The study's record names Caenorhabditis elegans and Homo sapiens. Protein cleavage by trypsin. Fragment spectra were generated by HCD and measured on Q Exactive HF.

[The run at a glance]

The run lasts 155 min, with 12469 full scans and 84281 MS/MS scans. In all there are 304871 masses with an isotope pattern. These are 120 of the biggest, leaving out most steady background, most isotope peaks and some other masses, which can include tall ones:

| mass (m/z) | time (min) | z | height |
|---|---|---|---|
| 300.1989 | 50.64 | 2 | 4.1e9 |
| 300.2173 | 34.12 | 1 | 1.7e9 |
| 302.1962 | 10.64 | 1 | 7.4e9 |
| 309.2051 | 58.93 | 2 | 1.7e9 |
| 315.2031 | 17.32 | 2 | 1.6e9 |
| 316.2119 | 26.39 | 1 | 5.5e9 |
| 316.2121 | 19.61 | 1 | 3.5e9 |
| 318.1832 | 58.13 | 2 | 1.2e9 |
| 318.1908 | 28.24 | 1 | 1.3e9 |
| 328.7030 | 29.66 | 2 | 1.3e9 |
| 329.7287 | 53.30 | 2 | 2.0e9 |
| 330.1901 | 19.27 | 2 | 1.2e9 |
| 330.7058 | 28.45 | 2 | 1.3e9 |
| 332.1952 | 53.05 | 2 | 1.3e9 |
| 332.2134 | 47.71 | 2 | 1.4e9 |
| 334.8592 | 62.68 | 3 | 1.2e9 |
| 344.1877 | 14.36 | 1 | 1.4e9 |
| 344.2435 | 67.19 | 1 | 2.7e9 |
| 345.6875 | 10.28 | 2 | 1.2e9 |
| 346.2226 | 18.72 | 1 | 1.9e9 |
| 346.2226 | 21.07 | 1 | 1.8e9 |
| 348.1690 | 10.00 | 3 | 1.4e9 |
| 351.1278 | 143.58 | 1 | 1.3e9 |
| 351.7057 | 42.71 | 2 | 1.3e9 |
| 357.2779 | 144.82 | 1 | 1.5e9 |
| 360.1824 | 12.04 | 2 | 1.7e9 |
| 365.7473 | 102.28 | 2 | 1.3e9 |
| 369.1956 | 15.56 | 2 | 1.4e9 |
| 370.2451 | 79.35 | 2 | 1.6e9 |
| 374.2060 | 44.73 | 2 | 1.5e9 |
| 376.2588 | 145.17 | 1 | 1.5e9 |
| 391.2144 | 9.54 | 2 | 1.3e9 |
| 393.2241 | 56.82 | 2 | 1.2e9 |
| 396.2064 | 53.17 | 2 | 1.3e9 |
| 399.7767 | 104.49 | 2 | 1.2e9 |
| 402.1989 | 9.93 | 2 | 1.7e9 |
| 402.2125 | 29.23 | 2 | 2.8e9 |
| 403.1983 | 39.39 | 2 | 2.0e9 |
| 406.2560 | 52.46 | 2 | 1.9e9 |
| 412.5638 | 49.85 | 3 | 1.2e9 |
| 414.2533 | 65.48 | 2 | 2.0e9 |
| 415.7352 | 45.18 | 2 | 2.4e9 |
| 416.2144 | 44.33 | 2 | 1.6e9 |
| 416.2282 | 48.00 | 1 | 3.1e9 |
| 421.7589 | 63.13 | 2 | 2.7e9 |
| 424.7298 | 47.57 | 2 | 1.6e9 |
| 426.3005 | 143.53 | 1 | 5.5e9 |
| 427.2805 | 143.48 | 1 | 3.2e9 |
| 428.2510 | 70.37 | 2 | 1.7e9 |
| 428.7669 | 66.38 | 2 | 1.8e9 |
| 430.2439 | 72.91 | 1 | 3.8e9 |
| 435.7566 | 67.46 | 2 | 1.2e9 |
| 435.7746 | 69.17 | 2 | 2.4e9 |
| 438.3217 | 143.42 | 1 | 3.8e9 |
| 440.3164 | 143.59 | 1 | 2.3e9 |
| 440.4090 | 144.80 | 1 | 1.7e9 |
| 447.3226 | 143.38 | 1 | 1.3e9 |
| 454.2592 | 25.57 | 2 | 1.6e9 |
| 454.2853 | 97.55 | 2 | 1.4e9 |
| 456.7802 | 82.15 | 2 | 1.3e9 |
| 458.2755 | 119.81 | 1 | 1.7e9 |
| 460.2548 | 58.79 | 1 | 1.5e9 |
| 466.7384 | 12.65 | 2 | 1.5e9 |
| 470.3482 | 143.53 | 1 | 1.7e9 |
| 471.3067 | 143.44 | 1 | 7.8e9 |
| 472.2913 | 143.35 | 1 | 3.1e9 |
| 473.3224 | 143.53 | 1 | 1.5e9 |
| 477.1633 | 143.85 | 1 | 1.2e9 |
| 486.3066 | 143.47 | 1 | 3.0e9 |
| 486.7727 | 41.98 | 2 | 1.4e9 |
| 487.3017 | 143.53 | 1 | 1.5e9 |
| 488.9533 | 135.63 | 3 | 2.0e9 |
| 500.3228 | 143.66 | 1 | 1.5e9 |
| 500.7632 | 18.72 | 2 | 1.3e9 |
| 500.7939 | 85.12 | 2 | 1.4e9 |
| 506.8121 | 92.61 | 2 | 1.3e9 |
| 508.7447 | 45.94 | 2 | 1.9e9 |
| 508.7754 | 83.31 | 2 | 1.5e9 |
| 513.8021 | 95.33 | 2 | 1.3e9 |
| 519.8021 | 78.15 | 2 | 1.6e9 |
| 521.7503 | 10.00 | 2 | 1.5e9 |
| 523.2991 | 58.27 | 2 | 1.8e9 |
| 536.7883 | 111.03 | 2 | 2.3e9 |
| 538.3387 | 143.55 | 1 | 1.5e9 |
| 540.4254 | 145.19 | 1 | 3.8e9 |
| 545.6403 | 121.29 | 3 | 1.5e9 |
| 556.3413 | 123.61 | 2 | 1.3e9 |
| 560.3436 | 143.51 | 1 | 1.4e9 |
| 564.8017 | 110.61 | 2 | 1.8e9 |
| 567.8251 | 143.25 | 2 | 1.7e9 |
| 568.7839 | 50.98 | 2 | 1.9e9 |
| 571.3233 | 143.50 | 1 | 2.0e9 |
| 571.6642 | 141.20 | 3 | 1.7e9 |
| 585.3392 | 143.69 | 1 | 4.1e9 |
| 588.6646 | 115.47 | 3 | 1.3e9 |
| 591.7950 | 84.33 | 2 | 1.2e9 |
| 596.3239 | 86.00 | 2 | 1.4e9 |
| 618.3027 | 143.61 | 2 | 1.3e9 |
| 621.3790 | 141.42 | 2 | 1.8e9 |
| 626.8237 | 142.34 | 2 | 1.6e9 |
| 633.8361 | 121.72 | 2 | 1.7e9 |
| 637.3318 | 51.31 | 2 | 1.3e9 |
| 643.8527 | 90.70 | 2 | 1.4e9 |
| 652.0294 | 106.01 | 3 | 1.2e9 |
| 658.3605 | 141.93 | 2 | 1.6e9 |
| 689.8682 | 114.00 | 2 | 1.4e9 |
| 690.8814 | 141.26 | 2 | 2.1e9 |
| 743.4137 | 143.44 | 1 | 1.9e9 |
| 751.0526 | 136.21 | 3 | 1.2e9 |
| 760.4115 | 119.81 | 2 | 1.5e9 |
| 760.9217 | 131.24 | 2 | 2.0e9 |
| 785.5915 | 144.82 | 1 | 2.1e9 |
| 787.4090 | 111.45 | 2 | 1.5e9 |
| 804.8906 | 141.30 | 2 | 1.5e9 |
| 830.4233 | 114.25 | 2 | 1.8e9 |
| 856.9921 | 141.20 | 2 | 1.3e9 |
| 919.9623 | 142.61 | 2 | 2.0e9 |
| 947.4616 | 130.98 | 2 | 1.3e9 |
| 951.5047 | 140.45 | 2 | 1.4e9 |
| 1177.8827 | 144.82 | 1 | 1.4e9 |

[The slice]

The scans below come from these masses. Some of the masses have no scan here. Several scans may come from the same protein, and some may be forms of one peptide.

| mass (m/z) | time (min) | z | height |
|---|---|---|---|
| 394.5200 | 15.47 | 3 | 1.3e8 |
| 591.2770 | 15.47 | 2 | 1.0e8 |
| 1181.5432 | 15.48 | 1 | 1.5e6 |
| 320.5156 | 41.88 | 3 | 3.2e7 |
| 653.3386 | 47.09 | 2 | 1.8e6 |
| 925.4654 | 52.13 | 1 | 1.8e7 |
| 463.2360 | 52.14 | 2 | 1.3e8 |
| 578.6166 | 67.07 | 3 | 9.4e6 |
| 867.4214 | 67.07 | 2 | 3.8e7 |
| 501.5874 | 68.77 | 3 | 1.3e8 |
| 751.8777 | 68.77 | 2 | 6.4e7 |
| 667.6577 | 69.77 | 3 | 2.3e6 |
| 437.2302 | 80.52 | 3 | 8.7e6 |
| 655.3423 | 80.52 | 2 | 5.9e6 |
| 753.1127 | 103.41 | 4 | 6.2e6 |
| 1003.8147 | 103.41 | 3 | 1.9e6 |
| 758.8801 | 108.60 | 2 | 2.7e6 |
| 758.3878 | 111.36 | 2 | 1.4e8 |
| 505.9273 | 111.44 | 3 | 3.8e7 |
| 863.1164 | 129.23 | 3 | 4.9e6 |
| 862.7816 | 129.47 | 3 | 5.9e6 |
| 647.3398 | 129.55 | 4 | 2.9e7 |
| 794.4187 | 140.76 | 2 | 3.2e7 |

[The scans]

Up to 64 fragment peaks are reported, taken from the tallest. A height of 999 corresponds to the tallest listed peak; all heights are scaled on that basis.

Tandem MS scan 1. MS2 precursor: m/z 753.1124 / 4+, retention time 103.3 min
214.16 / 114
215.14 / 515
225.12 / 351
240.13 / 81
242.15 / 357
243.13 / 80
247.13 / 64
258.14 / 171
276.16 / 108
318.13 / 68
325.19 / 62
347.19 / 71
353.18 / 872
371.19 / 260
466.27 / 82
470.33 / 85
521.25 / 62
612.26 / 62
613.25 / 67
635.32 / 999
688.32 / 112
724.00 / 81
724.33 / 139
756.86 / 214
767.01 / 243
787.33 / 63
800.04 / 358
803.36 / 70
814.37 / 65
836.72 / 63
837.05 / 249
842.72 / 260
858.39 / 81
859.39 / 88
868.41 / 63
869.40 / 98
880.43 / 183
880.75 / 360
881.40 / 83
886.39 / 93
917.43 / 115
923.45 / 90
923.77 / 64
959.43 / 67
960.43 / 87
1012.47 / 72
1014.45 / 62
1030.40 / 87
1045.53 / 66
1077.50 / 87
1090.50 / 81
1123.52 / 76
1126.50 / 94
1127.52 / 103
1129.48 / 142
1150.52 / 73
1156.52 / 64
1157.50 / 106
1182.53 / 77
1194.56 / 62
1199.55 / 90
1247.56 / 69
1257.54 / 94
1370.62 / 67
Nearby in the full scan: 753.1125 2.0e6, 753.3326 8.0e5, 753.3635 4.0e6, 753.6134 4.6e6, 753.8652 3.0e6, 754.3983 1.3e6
Match: ELQLQVEEEQRN[Deamidated]GADTREQFFNAEK
Confidence in the match: 0.95
Lower-ranked matches: nothing close
Annotated peaks: int(LQ-CO) = 214.16, a2 = 215.14, b2-H2O = 225.12, int(LQ) = 242.15, b2 = 243.13, y2-H2O = 258.14, y2 = 276.16, y3 = 347.19, b3-H2O = 353.18, b3 = 371.19, b4-H2O = 466.27, y10^2+ = 635.32, y18^3+ = 724.00, y18^3+ 13C = 724.33, y13^2+ = 756.86, y19^3+ = 767.01, y20^3+ = 800.04, y14^2+ = 814.37, y21^3+ = 842.72, y8 = 1012.47, y20^2+ = 1199.55

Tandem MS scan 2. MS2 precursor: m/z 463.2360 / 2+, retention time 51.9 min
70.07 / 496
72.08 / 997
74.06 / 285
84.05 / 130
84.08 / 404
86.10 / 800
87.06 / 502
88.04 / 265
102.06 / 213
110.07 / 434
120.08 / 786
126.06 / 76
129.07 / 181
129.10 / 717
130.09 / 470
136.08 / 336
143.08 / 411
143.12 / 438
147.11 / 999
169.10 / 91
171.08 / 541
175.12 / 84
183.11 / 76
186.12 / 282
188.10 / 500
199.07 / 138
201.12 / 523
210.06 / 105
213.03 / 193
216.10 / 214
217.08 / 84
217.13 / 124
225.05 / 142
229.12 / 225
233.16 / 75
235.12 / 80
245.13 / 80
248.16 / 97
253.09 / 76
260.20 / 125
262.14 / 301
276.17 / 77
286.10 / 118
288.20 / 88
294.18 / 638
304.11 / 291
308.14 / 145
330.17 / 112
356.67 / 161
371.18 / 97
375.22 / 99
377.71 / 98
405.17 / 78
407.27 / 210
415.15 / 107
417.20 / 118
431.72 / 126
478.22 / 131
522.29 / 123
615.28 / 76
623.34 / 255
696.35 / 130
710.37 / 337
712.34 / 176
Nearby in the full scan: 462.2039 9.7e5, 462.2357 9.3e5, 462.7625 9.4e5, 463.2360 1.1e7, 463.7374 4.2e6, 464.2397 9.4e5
Match: NTSTDLFK
Confidence in the match: 0.90
Lower-ranked matches: nothing close
Annotated peaks: Imm-T = 74.06, Imm-K-NH3 = 84.08, Imm-L/I = 86.10, a1 = 87.06, Imm-D = 88.04, Imm-F = 120.08, y1-H2O = 129.10, y1-NH3 = 130.09, y1 = 147.11, a2 = 188.10, b2-NH3 = 199.07, b2 = 216.10, y2-H2O = 276.17, b3-NH3 = 286.10, y2 = 294.18, int(STD) = 304.11, int(TDL) = 330.17, y3 = 407.27, int(STDL) = 417.20, y4 = 522.29, y5 = 623.34, y6 = 710.37

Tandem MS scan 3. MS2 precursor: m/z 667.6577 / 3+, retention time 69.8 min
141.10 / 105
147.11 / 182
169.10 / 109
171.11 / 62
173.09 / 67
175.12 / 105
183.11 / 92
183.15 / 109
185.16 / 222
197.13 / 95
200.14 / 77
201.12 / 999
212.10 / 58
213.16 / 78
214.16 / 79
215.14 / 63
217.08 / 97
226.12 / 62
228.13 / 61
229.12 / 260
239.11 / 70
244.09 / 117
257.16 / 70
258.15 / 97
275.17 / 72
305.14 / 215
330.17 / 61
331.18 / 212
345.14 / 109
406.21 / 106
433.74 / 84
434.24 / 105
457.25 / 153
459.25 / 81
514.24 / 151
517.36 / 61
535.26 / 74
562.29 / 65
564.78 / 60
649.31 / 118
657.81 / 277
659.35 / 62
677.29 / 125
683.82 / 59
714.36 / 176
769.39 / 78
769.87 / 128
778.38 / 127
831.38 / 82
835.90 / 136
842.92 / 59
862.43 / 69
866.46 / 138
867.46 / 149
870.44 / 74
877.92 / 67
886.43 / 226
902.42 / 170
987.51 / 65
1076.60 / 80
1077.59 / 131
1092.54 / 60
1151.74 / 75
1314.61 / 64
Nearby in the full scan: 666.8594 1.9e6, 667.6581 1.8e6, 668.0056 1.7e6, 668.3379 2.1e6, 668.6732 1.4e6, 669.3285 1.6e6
Match: DLTDQLGEGGRSVHEMQK picked at isotope +1
Confidence in the match: 0.99
Lower-ranked matches: nothing close
Annotated peaks: y1 = 147.11, int(LG) = 171.11, int(LT-H2O) = 197.13, a2 = 201.12, int(LT) = 215.14, int(TD) = 217.08, b2 = 229.12, int(DQ) = 244.09, y2-H2O = 257.16, y2-NH3 = 258.15, y2 = 275.17, b3 = 330.17, int(TDQ) = 345.14, y3 = 406.21, y4 = 535.26, y10^2+ = 564.78, y12-NH3^2+ = 649.31, y12^2+ = 657.81, y13^2+ = 714.36, y14-NH3^2+ = 769.87, y14^2+ = 778.38, y15^2+ = 835.90, y16-NH3^2+ = 877.92, y16^2+ = 886.43

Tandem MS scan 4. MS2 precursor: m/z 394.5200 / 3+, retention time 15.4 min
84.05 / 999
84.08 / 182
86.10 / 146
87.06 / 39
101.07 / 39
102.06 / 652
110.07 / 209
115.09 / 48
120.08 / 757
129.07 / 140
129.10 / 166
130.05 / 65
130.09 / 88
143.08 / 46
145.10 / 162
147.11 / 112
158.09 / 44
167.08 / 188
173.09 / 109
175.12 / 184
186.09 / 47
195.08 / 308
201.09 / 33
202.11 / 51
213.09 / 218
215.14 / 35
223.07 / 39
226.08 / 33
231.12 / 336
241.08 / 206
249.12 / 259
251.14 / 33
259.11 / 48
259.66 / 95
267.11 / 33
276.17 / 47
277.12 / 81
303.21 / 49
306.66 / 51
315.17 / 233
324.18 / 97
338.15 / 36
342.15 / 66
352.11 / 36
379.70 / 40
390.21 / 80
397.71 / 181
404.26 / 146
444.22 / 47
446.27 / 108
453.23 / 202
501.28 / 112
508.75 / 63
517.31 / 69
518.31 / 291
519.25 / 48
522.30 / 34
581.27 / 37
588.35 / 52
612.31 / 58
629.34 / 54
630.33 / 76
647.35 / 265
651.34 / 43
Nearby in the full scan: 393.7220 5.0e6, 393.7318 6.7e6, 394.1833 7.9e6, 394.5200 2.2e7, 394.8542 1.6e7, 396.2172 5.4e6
Match: EEEFENTRK
Confidence in the match: 0.99
Lower-ranked matches: nothing close
Annotated peaks: Imm-E-H2O = 84.05, Imm-K-NH3 = 84.08, Imm-N = 87.06, a1 = 102.06, Imm-F = 120.08, y1-H2O = 129.10, y1-NH3 = 130.09, y1 = 147.11, b2-H2O = 241.08, int(EF-CO) = 249.12, y4-NH3^2+ = 251.14, int(EF-H2O) = 259.11, y4^2+ = 259.66, int(EF) = 277.12, y2 = 303.21, y5-H2O^2+ = 315.17, y5^2+ = 324.18, y6^2+ = 397.71, y3 = 404.26, y7-H2O^2+ = 453.23, y4 = 518.31, y5-H2O = 629.34, y5-NH3 = 630.33, y5 = 647.35

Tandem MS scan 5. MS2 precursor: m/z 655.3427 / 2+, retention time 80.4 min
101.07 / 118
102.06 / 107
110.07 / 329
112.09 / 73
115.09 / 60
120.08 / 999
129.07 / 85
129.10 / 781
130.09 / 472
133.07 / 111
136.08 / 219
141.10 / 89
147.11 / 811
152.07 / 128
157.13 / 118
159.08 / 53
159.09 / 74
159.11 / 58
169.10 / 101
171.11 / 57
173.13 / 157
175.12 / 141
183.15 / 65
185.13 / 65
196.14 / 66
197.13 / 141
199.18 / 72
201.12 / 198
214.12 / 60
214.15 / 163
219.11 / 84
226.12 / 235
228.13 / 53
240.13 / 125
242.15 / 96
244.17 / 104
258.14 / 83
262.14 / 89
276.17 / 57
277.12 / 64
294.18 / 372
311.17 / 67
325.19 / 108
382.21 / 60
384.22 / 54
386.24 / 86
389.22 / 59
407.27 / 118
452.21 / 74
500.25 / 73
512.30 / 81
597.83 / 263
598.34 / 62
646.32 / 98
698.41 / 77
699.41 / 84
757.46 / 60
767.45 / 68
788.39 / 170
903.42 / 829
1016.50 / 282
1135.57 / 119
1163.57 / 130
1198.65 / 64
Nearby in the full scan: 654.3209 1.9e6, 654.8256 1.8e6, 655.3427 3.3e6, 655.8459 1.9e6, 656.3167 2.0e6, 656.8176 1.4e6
Against scan 2, the neutral mass is about 384.21 Da heavier. Recurring here: scan 2's y1, y2 and y3.
Match: DLRNTSTDLFK
Confidence in the match: 0.98
Lower-ranked matches: nothing close
Annotated peaks: Imm-R-NH3 = 112.09, Imm-F = 120.08, y1-H2O = 129.10, y1-NH3 = 130.09, y1 = 147.11, a2 = 201.12, y2 = 294.18, y3 = 407.27, b8^2+ = 452.21, y10^2+ = 597.83, b7 = 788.39, b8 = 903.42, b9 = 1016.50, a10 = 1135.57, b10 = 1163.57

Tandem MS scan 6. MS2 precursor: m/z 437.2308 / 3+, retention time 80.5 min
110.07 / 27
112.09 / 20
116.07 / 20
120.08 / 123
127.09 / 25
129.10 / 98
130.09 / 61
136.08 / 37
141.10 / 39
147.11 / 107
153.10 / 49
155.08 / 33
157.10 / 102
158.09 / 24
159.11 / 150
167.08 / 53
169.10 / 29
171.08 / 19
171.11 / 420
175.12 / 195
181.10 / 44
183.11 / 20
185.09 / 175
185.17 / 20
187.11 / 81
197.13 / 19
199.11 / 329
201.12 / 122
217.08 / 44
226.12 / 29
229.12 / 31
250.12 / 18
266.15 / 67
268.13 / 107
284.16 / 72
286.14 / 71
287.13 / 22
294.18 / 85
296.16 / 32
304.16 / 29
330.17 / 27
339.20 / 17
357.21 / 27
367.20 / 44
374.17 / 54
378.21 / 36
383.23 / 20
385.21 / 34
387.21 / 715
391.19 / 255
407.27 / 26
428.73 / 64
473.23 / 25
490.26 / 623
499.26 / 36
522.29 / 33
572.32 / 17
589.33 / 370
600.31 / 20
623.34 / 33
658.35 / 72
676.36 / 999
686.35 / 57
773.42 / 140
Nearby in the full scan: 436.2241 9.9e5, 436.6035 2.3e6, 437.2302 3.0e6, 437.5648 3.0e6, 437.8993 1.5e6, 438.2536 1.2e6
Same neutral mass as scan 5, at another charge and at about the same time. The peaks in common include scan 5's y1, y2 and y3.
Match: DLRNTSTDLFK
Confidence in the match: 0.90
Lower-ranked matches: nothing close
Annotated peaks: Imm-R-NH3 = 112.09, Imm-F = 120.08, y1-H2O = 129.10, y1-NH3 = 130.09, y1 = 147.11, a2 = 201.12, b2 = 229.12, y2 = 294.18, y3 = 407.27, b4 = 499.26, y4 = 522.29, a5 = 572.32, b5 = 600.31, y5 = 623.34

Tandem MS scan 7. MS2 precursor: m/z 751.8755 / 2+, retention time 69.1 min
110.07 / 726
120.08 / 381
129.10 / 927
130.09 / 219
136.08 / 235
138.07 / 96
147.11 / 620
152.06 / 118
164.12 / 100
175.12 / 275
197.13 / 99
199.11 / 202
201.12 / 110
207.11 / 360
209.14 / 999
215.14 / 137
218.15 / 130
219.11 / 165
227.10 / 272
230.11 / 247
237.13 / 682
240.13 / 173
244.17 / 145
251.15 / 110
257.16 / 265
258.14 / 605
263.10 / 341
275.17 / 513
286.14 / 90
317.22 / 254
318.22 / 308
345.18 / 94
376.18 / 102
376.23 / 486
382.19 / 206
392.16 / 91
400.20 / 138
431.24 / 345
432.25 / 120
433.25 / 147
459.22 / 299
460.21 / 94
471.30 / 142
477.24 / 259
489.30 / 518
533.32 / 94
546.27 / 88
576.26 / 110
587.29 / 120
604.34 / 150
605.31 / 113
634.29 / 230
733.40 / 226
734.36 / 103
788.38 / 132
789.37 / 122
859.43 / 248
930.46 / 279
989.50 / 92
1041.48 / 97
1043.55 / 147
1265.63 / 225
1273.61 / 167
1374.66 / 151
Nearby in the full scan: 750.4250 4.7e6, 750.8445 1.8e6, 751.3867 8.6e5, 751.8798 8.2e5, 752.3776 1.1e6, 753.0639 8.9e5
Match: KTDDLAAELDGAQR
Confidence in the match: 0.90
Lower-ranked matches: nothing close
Annotated peaks: y1 = 175.12, b3 = 345.18, y4 = 431.24, b4 = 460.21, y5 = 546.27, y7 = 788.38, y8 = 859.43, y9 = 930.46, y10 = 1043.55, y12 = 1273.61, y13 = 1374.66

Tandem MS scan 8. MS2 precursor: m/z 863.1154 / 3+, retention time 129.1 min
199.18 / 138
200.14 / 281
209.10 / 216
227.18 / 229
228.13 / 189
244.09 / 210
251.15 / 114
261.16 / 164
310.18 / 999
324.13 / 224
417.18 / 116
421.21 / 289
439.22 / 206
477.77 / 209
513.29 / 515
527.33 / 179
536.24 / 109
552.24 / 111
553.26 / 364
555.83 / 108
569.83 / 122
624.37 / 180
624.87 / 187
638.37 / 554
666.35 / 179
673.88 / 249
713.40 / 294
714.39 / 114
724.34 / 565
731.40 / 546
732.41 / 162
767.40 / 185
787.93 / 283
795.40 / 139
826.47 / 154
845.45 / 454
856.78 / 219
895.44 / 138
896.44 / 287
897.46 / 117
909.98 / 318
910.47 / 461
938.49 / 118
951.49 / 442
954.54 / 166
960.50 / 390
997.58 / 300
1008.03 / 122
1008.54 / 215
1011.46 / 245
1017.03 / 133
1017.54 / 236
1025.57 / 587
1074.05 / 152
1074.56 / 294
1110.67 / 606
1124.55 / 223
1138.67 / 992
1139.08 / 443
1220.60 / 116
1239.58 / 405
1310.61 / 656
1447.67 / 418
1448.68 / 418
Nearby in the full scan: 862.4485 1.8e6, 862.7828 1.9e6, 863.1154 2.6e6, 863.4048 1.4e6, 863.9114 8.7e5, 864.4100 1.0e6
Match: RKLEGEIQAIHADLDETLNEYK picked at isotope +2
Confidence in the match: 0.99
Lower-ranked matches: nothing close
Annotated peaks: int(LN-CO) = 200.14, int(HA) = 209.10, int(LN) = 228.13, int(NE) = 244.09, int(IH) = 251.15, y2 = 310.18, int(HAD) = 324.13, y3-H2O = 421.21, y3 = 439.22, b8^2+ = 477.77, b9^2+ = 513.29, b4 = 527.33, y4-NH3 = 536.24, y4 = 553.26, b10^2+ = 569.83, b11^2+ = 638.37, y5 = 666.35, b12^2+ = 673.88, b6 = 713.40, y12^2+ = 724.34, b13^2+ = 731.40, y6 = 767.40, b14^2+ = 787.93, b7 = 826.47, b15^2+ = 845.45, parent-NH3^3+ = 856.78, y7 = 896.44, b16^2+ = 909.98, b16^2+ 13C = 910.47, b17-H2O^2+ = 951.49, b8 = 954.54, b17^2+ = 960.50, a9 = 997.58, b18-H2O^2+ = 1008.03, b9-NH3 = 1008.54, y8 = 1011.46, b18^2+ = 1017.03, b9 = 1025.57, b19^2+ = 1074.05, b19^2+ 13C = 1074.56, a10 = 1110.67, y9 = 1124.55, b10 = 1138.67, y10 = 1239.58, y11 = 1310.61, y12 = 1447.67, y12 13C = 1448.68

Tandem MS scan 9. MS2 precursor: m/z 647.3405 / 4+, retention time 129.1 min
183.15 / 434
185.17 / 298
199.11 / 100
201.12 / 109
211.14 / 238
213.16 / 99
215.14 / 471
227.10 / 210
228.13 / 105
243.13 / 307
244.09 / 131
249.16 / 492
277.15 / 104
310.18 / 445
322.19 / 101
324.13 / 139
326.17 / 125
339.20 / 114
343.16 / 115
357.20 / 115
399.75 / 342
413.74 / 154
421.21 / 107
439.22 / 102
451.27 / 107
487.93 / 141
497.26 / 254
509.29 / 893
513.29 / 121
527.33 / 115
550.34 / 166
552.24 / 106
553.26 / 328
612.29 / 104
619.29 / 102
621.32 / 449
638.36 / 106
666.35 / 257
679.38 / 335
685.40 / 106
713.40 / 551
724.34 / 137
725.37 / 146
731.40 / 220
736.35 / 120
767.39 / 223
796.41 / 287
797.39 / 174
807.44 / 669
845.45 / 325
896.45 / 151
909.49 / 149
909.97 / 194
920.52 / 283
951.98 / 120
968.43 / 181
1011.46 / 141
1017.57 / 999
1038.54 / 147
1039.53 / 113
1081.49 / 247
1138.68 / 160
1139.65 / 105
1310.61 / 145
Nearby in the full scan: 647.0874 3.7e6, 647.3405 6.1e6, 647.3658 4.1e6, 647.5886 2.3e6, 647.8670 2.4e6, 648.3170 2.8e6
Match: RKLEGEIQAIHADLDETLNEYK picked at isotope +1
Confidence in the match: 0.99
Lower-ranked matches: nothing close
Annotated peaks: y2 = 310.18, int(AIH) = 322.19, int(HAD) = 324.13, b6^2+ = 357.20, b7^2+ = 413.74, y3-H2O = 421.21, y3 = 439.22, b13^3+ = 487.93, b9^2+ = 513.29, b4 = 527.33, y4 = 553.26, b11^2+ = 638.36, y5 = 666.35, a6 = 685.40, b6 = 713.40, y12^2+ = 724.34, b13^2+ = 731.40, y6 = 767.39, b15^2+ = 845.45, y7 = 896.45, b16^2+ = 909.97, b17-NH3^2+ = 951.98, y8 = 1011.46, y11 = 1310.61

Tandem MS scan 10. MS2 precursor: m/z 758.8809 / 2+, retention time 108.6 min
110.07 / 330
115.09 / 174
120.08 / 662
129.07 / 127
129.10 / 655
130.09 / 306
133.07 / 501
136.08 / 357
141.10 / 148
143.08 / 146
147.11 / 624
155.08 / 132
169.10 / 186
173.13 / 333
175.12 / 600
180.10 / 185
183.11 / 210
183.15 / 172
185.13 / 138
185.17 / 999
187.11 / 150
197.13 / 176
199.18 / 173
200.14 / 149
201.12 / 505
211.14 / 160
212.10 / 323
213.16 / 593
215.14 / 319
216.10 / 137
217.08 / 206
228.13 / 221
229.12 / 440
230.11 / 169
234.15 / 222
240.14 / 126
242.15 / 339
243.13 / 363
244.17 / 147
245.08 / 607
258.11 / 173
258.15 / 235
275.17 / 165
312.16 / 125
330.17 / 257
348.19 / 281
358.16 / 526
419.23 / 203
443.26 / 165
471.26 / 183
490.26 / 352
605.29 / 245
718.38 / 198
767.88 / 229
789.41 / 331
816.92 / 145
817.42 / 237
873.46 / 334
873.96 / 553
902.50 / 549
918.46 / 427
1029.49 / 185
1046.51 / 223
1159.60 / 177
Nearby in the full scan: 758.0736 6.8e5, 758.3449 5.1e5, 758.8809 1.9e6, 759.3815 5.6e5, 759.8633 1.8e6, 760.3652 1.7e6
Match: IN[Deamidated]ELQEALDAANSK
Confidence in the match: 0.98
Lower-ranked matches: nothing close
Annotated peaks: y1-H2O = 129.10, y1-NH3 = 130.09, y1 = 147.11, a2 = 201.12, b2 = 229.12, y2 = 234.15, int(DAA) = 258.11, a3 = 330.17, y3 = 348.19, b3 = 358.16, y4 = 419.23, y5 = 490.26, y6 = 605.29, y7 = 718.38, y8 = 789.41, y9 = 918.46, y10-NH3 = 1029.49, y10 = 1046.51, y11 = 1159.60

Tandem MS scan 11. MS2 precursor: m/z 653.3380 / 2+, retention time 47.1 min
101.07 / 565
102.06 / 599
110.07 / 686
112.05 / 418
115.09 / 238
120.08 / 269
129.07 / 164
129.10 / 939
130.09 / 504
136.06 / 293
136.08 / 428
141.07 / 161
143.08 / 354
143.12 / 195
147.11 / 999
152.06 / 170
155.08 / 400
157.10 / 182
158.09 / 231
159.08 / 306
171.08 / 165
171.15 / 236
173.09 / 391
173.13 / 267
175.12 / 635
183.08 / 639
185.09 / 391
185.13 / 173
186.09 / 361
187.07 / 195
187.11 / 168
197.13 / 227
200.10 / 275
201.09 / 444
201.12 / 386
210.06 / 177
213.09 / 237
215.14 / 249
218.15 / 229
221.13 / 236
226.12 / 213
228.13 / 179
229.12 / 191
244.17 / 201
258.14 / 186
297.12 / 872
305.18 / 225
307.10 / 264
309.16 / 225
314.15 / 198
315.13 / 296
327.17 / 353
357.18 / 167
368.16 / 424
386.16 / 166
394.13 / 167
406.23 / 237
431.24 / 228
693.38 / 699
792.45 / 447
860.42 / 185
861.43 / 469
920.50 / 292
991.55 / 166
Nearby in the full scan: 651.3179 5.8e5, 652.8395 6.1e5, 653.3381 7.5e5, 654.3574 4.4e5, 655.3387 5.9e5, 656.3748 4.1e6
Match: EANAQVSSLTSAK
Confidence in the match: 0.99
Lower-ranked matches: nothing close
Annotated peaks: Imm-Q = 101.07, a1 = 102.06, y1-H2O = 129.10, y1-NH3 = 130.09, y1 = 147.11, a2 = 173.09, b2-H2O = 183.08, b2 = 201.09, y2-NH3 = 201.12, y2 = 218.15, b3-H2O = 297.12, y3 = 305.18, int(NAQ) = 314.15, b3 = 315.13, b4-H2O = 368.16, b4 = 386.16, y4 = 406.23, y7 = 693.38, y8 = 792.45, y9 = 920.50, y10 = 991.55

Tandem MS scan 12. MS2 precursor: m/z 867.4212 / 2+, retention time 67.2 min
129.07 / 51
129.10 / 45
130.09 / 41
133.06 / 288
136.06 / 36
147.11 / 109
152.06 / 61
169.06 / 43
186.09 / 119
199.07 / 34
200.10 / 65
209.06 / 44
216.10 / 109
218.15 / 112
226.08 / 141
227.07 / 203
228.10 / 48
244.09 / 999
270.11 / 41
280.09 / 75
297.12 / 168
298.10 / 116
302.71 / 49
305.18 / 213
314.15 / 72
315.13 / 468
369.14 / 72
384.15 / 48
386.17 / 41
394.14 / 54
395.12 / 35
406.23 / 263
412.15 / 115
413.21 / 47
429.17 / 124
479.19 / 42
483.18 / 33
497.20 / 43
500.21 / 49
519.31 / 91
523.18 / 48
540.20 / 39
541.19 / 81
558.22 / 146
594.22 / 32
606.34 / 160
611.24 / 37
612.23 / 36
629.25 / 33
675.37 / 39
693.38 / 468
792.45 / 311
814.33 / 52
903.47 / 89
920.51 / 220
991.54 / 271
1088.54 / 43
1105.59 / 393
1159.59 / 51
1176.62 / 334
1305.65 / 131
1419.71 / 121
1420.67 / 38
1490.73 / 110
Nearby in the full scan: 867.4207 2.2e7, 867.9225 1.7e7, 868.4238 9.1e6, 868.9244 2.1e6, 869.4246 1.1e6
Compared with scan 11, this peptide measures about 428.17 Da heavier. Shared peaks include scan 11's y1, y2, y3, y4, y7, y8, y9 and y10. Moved by the same mass: scan 11's b2 to 629.25 (b6 here), b4 to 814.33 (b8 here).
Match: DQANEANAQVSSLTSAK
Confidence in the match: 0.99
Lower-ranked matches: nothing close
Annotated peaks: y1-H2O = 129.10, y1-NH3 = 130.09, y1 = 147.11, int(AN) = 186.09, int(QA) = 200.10, a2 = 216.10, y2 = 218.15, b2-H2O = 226.08, b2-NH3 = 227.07, b2 = 244.09, b3-H2O = 297.12, b3-NH3 = 298.10, y3 = 305.18, int(QAN) = 314.15, b3 = 315.13, int(ANEA) = 386.17, y4 = 406.23, b4-NH3 = 412.15, int(NAQV) = 413.21, b4 = 429.17, y5 = 519.31, b5-H2O = 540.20, b5-NH3 = 541.19, b5 = 558.22, y6 = 606.34, b6-H2O = 611.24, b6 = 629.25, y7-H2O = 675.37, y7 = 693.38, y8 = 792.45, b8 = 814.33, y9 = 920.51, y10 = 991.54, y11 = 1105.59, y12-NH3 = 1159.59, y12 = 1176.62, y13 = 1305.65, y14 = 1419.71, y15 = 1490.73

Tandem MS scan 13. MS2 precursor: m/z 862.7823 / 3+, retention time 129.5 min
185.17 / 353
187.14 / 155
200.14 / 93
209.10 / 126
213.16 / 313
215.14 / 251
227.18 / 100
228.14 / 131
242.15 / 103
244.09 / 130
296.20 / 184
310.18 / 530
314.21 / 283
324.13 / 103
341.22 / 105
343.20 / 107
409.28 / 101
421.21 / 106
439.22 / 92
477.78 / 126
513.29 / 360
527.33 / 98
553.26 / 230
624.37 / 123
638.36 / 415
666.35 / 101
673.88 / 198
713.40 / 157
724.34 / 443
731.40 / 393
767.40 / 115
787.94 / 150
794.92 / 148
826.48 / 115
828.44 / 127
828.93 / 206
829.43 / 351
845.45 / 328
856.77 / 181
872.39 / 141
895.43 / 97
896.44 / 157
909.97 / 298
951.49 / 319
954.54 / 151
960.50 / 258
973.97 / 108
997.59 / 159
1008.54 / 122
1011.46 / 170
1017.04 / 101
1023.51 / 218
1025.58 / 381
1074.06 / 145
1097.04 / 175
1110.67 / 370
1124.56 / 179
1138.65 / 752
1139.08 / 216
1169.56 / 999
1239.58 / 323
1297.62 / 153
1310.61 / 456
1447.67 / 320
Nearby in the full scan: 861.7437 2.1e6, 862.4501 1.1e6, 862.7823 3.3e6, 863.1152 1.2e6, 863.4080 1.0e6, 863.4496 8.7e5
Match: RKLEGEIQAIHADLDETLNEYK picked at isotope +1
Confidence in the match: 0.99
Lower-ranked matches: nothing close
Annotated peaks: int(TL-CO) = 187.14, int(LN-CO) = 200.14, int(HA) = 209.10, int(TL) = 215.14, int(LN) = 228.14, int(IQ) = 242.15, int(NE) = 244.09, y2 = 310.18, int(HAD) = 324.13, y3-H2O = 421.21, y3 = 439.22, b8^2+ = 477.78, b9^2+ = 513.29, b4 = 527.33, y4 = 553.26, b11^2+ = 638.36, y5 = 666.35, b12^2+ = 673.88, b6 = 713.40, y12^2+ = 724.34, b13^2+ = 731.40, y6 = 767.40, b14^2+ = 787.94, b7 = 826.48, b15^2+ = 845.45, parent-NH3^3+ = 856.77, y7 = 896.44, b16^2+ = 909.97, b17-H2O^2+ = 951.49, b8 = 954.54, b17^2+ = 960.50, y8 = 1011.46, b18^2+ = 1017.04, b9 = 1025.58, b19^2+ = 1074.06, y10 = 1239.58, y11 = 1310.61, y12 = 1447.67

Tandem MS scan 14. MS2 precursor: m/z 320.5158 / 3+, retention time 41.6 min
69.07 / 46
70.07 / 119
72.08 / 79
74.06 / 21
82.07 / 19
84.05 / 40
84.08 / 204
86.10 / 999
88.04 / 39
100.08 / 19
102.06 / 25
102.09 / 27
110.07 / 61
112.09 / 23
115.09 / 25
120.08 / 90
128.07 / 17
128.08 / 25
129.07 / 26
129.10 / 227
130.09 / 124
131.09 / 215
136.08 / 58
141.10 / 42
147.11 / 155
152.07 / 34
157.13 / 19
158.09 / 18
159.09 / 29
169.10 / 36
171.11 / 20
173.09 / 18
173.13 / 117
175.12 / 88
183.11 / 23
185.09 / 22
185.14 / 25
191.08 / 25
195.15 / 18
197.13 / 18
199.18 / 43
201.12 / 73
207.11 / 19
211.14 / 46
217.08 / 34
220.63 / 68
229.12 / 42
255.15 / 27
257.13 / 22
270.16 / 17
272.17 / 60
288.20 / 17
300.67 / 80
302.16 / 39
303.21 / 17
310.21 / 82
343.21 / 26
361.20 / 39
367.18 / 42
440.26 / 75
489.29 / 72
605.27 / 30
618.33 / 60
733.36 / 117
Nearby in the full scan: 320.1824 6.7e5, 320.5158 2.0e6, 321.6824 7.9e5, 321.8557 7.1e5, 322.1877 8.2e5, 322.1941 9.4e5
Match: IIDEWRK
Confidence in the match: 0.98
Lower-ranked matches: nothing close
Annotated peaks: y1^2+ = 74.06, Imm-E-H2O = 84.05, Imm-K-NH3 = 84.08, Imm-L/I = 86.10, Imm-D = 88.04, Imm-E = 102.06, Imm-R-NH3 = 112.09, y1-H2O = 129.10, y1-NH3 = 130.09, y1 = 147.11, Imm-W = 159.09, a2 = 199.18, int(ID-CO) = 201.12, int(ID) = 229.12, y4-H2O^2+ = 300.67, y2 = 303.21, y5^2+ = 367.18, y3 = 489.29, y4 = 618.33, y5 = 733.36

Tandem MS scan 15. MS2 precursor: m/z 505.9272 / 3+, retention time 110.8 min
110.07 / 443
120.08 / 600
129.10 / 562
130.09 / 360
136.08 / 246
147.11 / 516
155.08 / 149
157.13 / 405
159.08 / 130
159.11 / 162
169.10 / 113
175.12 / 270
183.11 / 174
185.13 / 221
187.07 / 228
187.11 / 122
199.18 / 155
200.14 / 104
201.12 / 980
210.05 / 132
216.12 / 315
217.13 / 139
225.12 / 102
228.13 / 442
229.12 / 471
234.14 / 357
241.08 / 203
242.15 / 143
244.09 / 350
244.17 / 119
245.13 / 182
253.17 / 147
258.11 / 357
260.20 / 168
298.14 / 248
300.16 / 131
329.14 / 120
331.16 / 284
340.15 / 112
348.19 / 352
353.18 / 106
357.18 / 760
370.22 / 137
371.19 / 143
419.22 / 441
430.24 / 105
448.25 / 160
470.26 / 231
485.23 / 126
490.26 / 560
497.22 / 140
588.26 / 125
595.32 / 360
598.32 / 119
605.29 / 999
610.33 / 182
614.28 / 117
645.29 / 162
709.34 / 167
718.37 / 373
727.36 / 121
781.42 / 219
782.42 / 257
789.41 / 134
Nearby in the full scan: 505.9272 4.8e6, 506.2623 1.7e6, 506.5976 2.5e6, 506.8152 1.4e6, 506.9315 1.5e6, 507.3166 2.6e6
Relative to scan 10, the neutral mass is about 0.99 Da lighter. Shared peaks include scan 10's y1, y2, y3, y4, y5, y6, y7 and y8. Shifted by that mass: scan 10's b2 to 228.13, b3 to 357.18.
Match: INELQEALDAANSK
Confidence in the match: 0.99
Lower-ranked matches: nothing close
Annotated peaks: y1-H2O = 129.10, y1-NH3 = 130.09, y1 = 147.11, a2 = 200.14, b2 = 228.13, y2 = 234.14, int(DAA) = 258.11, int(ALD) = 300.16, int(QEA) = 329.14, y3-NH3 = 331.16, b3-NH3 = 340.15, y3 = 348.19, int(ELQ-H2O) = 353.18, b3 = 357.18, int(ELQ) = 371.19, y4 = 419.22, b4 = 470.26, int(NELQ) = 485.23, y5 = 490.26, y6-NH3 = 588.26, b5 = 598.32, y6 = 605.29, y7 = 718.37, b6 = 727.36, y8 = 789.41

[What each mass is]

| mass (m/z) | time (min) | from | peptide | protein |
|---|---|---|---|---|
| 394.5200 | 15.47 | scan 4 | EEEFENTRK | unc-54 (or a close relative) |
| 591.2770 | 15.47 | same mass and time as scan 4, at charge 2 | EEEFENTRK | unc-54 (or a close relative) |
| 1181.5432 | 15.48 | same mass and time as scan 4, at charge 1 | EEEFENTRK | unc-54 (or a close relative) |
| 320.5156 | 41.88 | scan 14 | IIDEWRK | unc-54 |
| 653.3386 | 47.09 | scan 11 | EANAQVSSLTSAK | unc-54 |
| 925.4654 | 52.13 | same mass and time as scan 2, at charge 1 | NTSTDLFK | unc-54 |
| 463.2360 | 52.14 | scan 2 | NTSTDLFK | unc-54 |
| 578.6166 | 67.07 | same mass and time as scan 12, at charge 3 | DQANEANAQVSSLTSAK | unc-54 |
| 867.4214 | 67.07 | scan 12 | DQANEANAQVSSLTSAK | unc-54 |
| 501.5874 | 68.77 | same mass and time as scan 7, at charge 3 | KTDDLAAELDGAQR | unc-54 |
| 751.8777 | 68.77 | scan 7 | KTDDLAAELDGAQR | unc-54 |
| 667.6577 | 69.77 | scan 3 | DLTDQLGEGGRSVHEMQK picked at isotope +1 | unc-54 |
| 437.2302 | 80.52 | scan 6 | DLRNTSTDLFK | unc-54 |
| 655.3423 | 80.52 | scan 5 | DLRNTSTDLFK | unc-54 |
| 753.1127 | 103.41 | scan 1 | ELQLQVEEEQRN[Deamidated]GADTREQFFNAEK | unc-54 |
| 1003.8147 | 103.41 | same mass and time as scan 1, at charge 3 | ELQLQVEEEQRN[Deamidated]GADTREQFFNAEK | unc-54 |
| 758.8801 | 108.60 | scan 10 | IN[Deamidated]ELQEALDAANSK | unc-54 |
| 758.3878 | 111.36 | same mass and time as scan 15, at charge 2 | INELQEALDAANSK | unc-54 |
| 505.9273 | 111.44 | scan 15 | INELQEALDAANSK | unc-54 |
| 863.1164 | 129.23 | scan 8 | RKLEGEIQAIHADLDETLNEYK picked at isotope +2 | unc-54 |
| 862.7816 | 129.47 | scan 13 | RKLEGEIQAIHADLDETLNEYK picked at isotope +1 | unc-54 |
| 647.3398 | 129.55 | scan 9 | RKLEGEIQAIHADLDETLNEYK picked at isotope +1 | unc-54 |
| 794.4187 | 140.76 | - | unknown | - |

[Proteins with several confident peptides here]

- Scans 1, 2, 3, 4, 5, 6, 7, 8, 9, 10, 11, 12, 13, 14 and 15: 11 peptides of Myosin-4 (unc-54, P02566). These scans cover residues 1406-1419, 1461-1492, 1520-1537, 1589-1597, 1661-1685 and 1720-1758 of its 1963 residues. 1 of the peptides could also come from a close relative.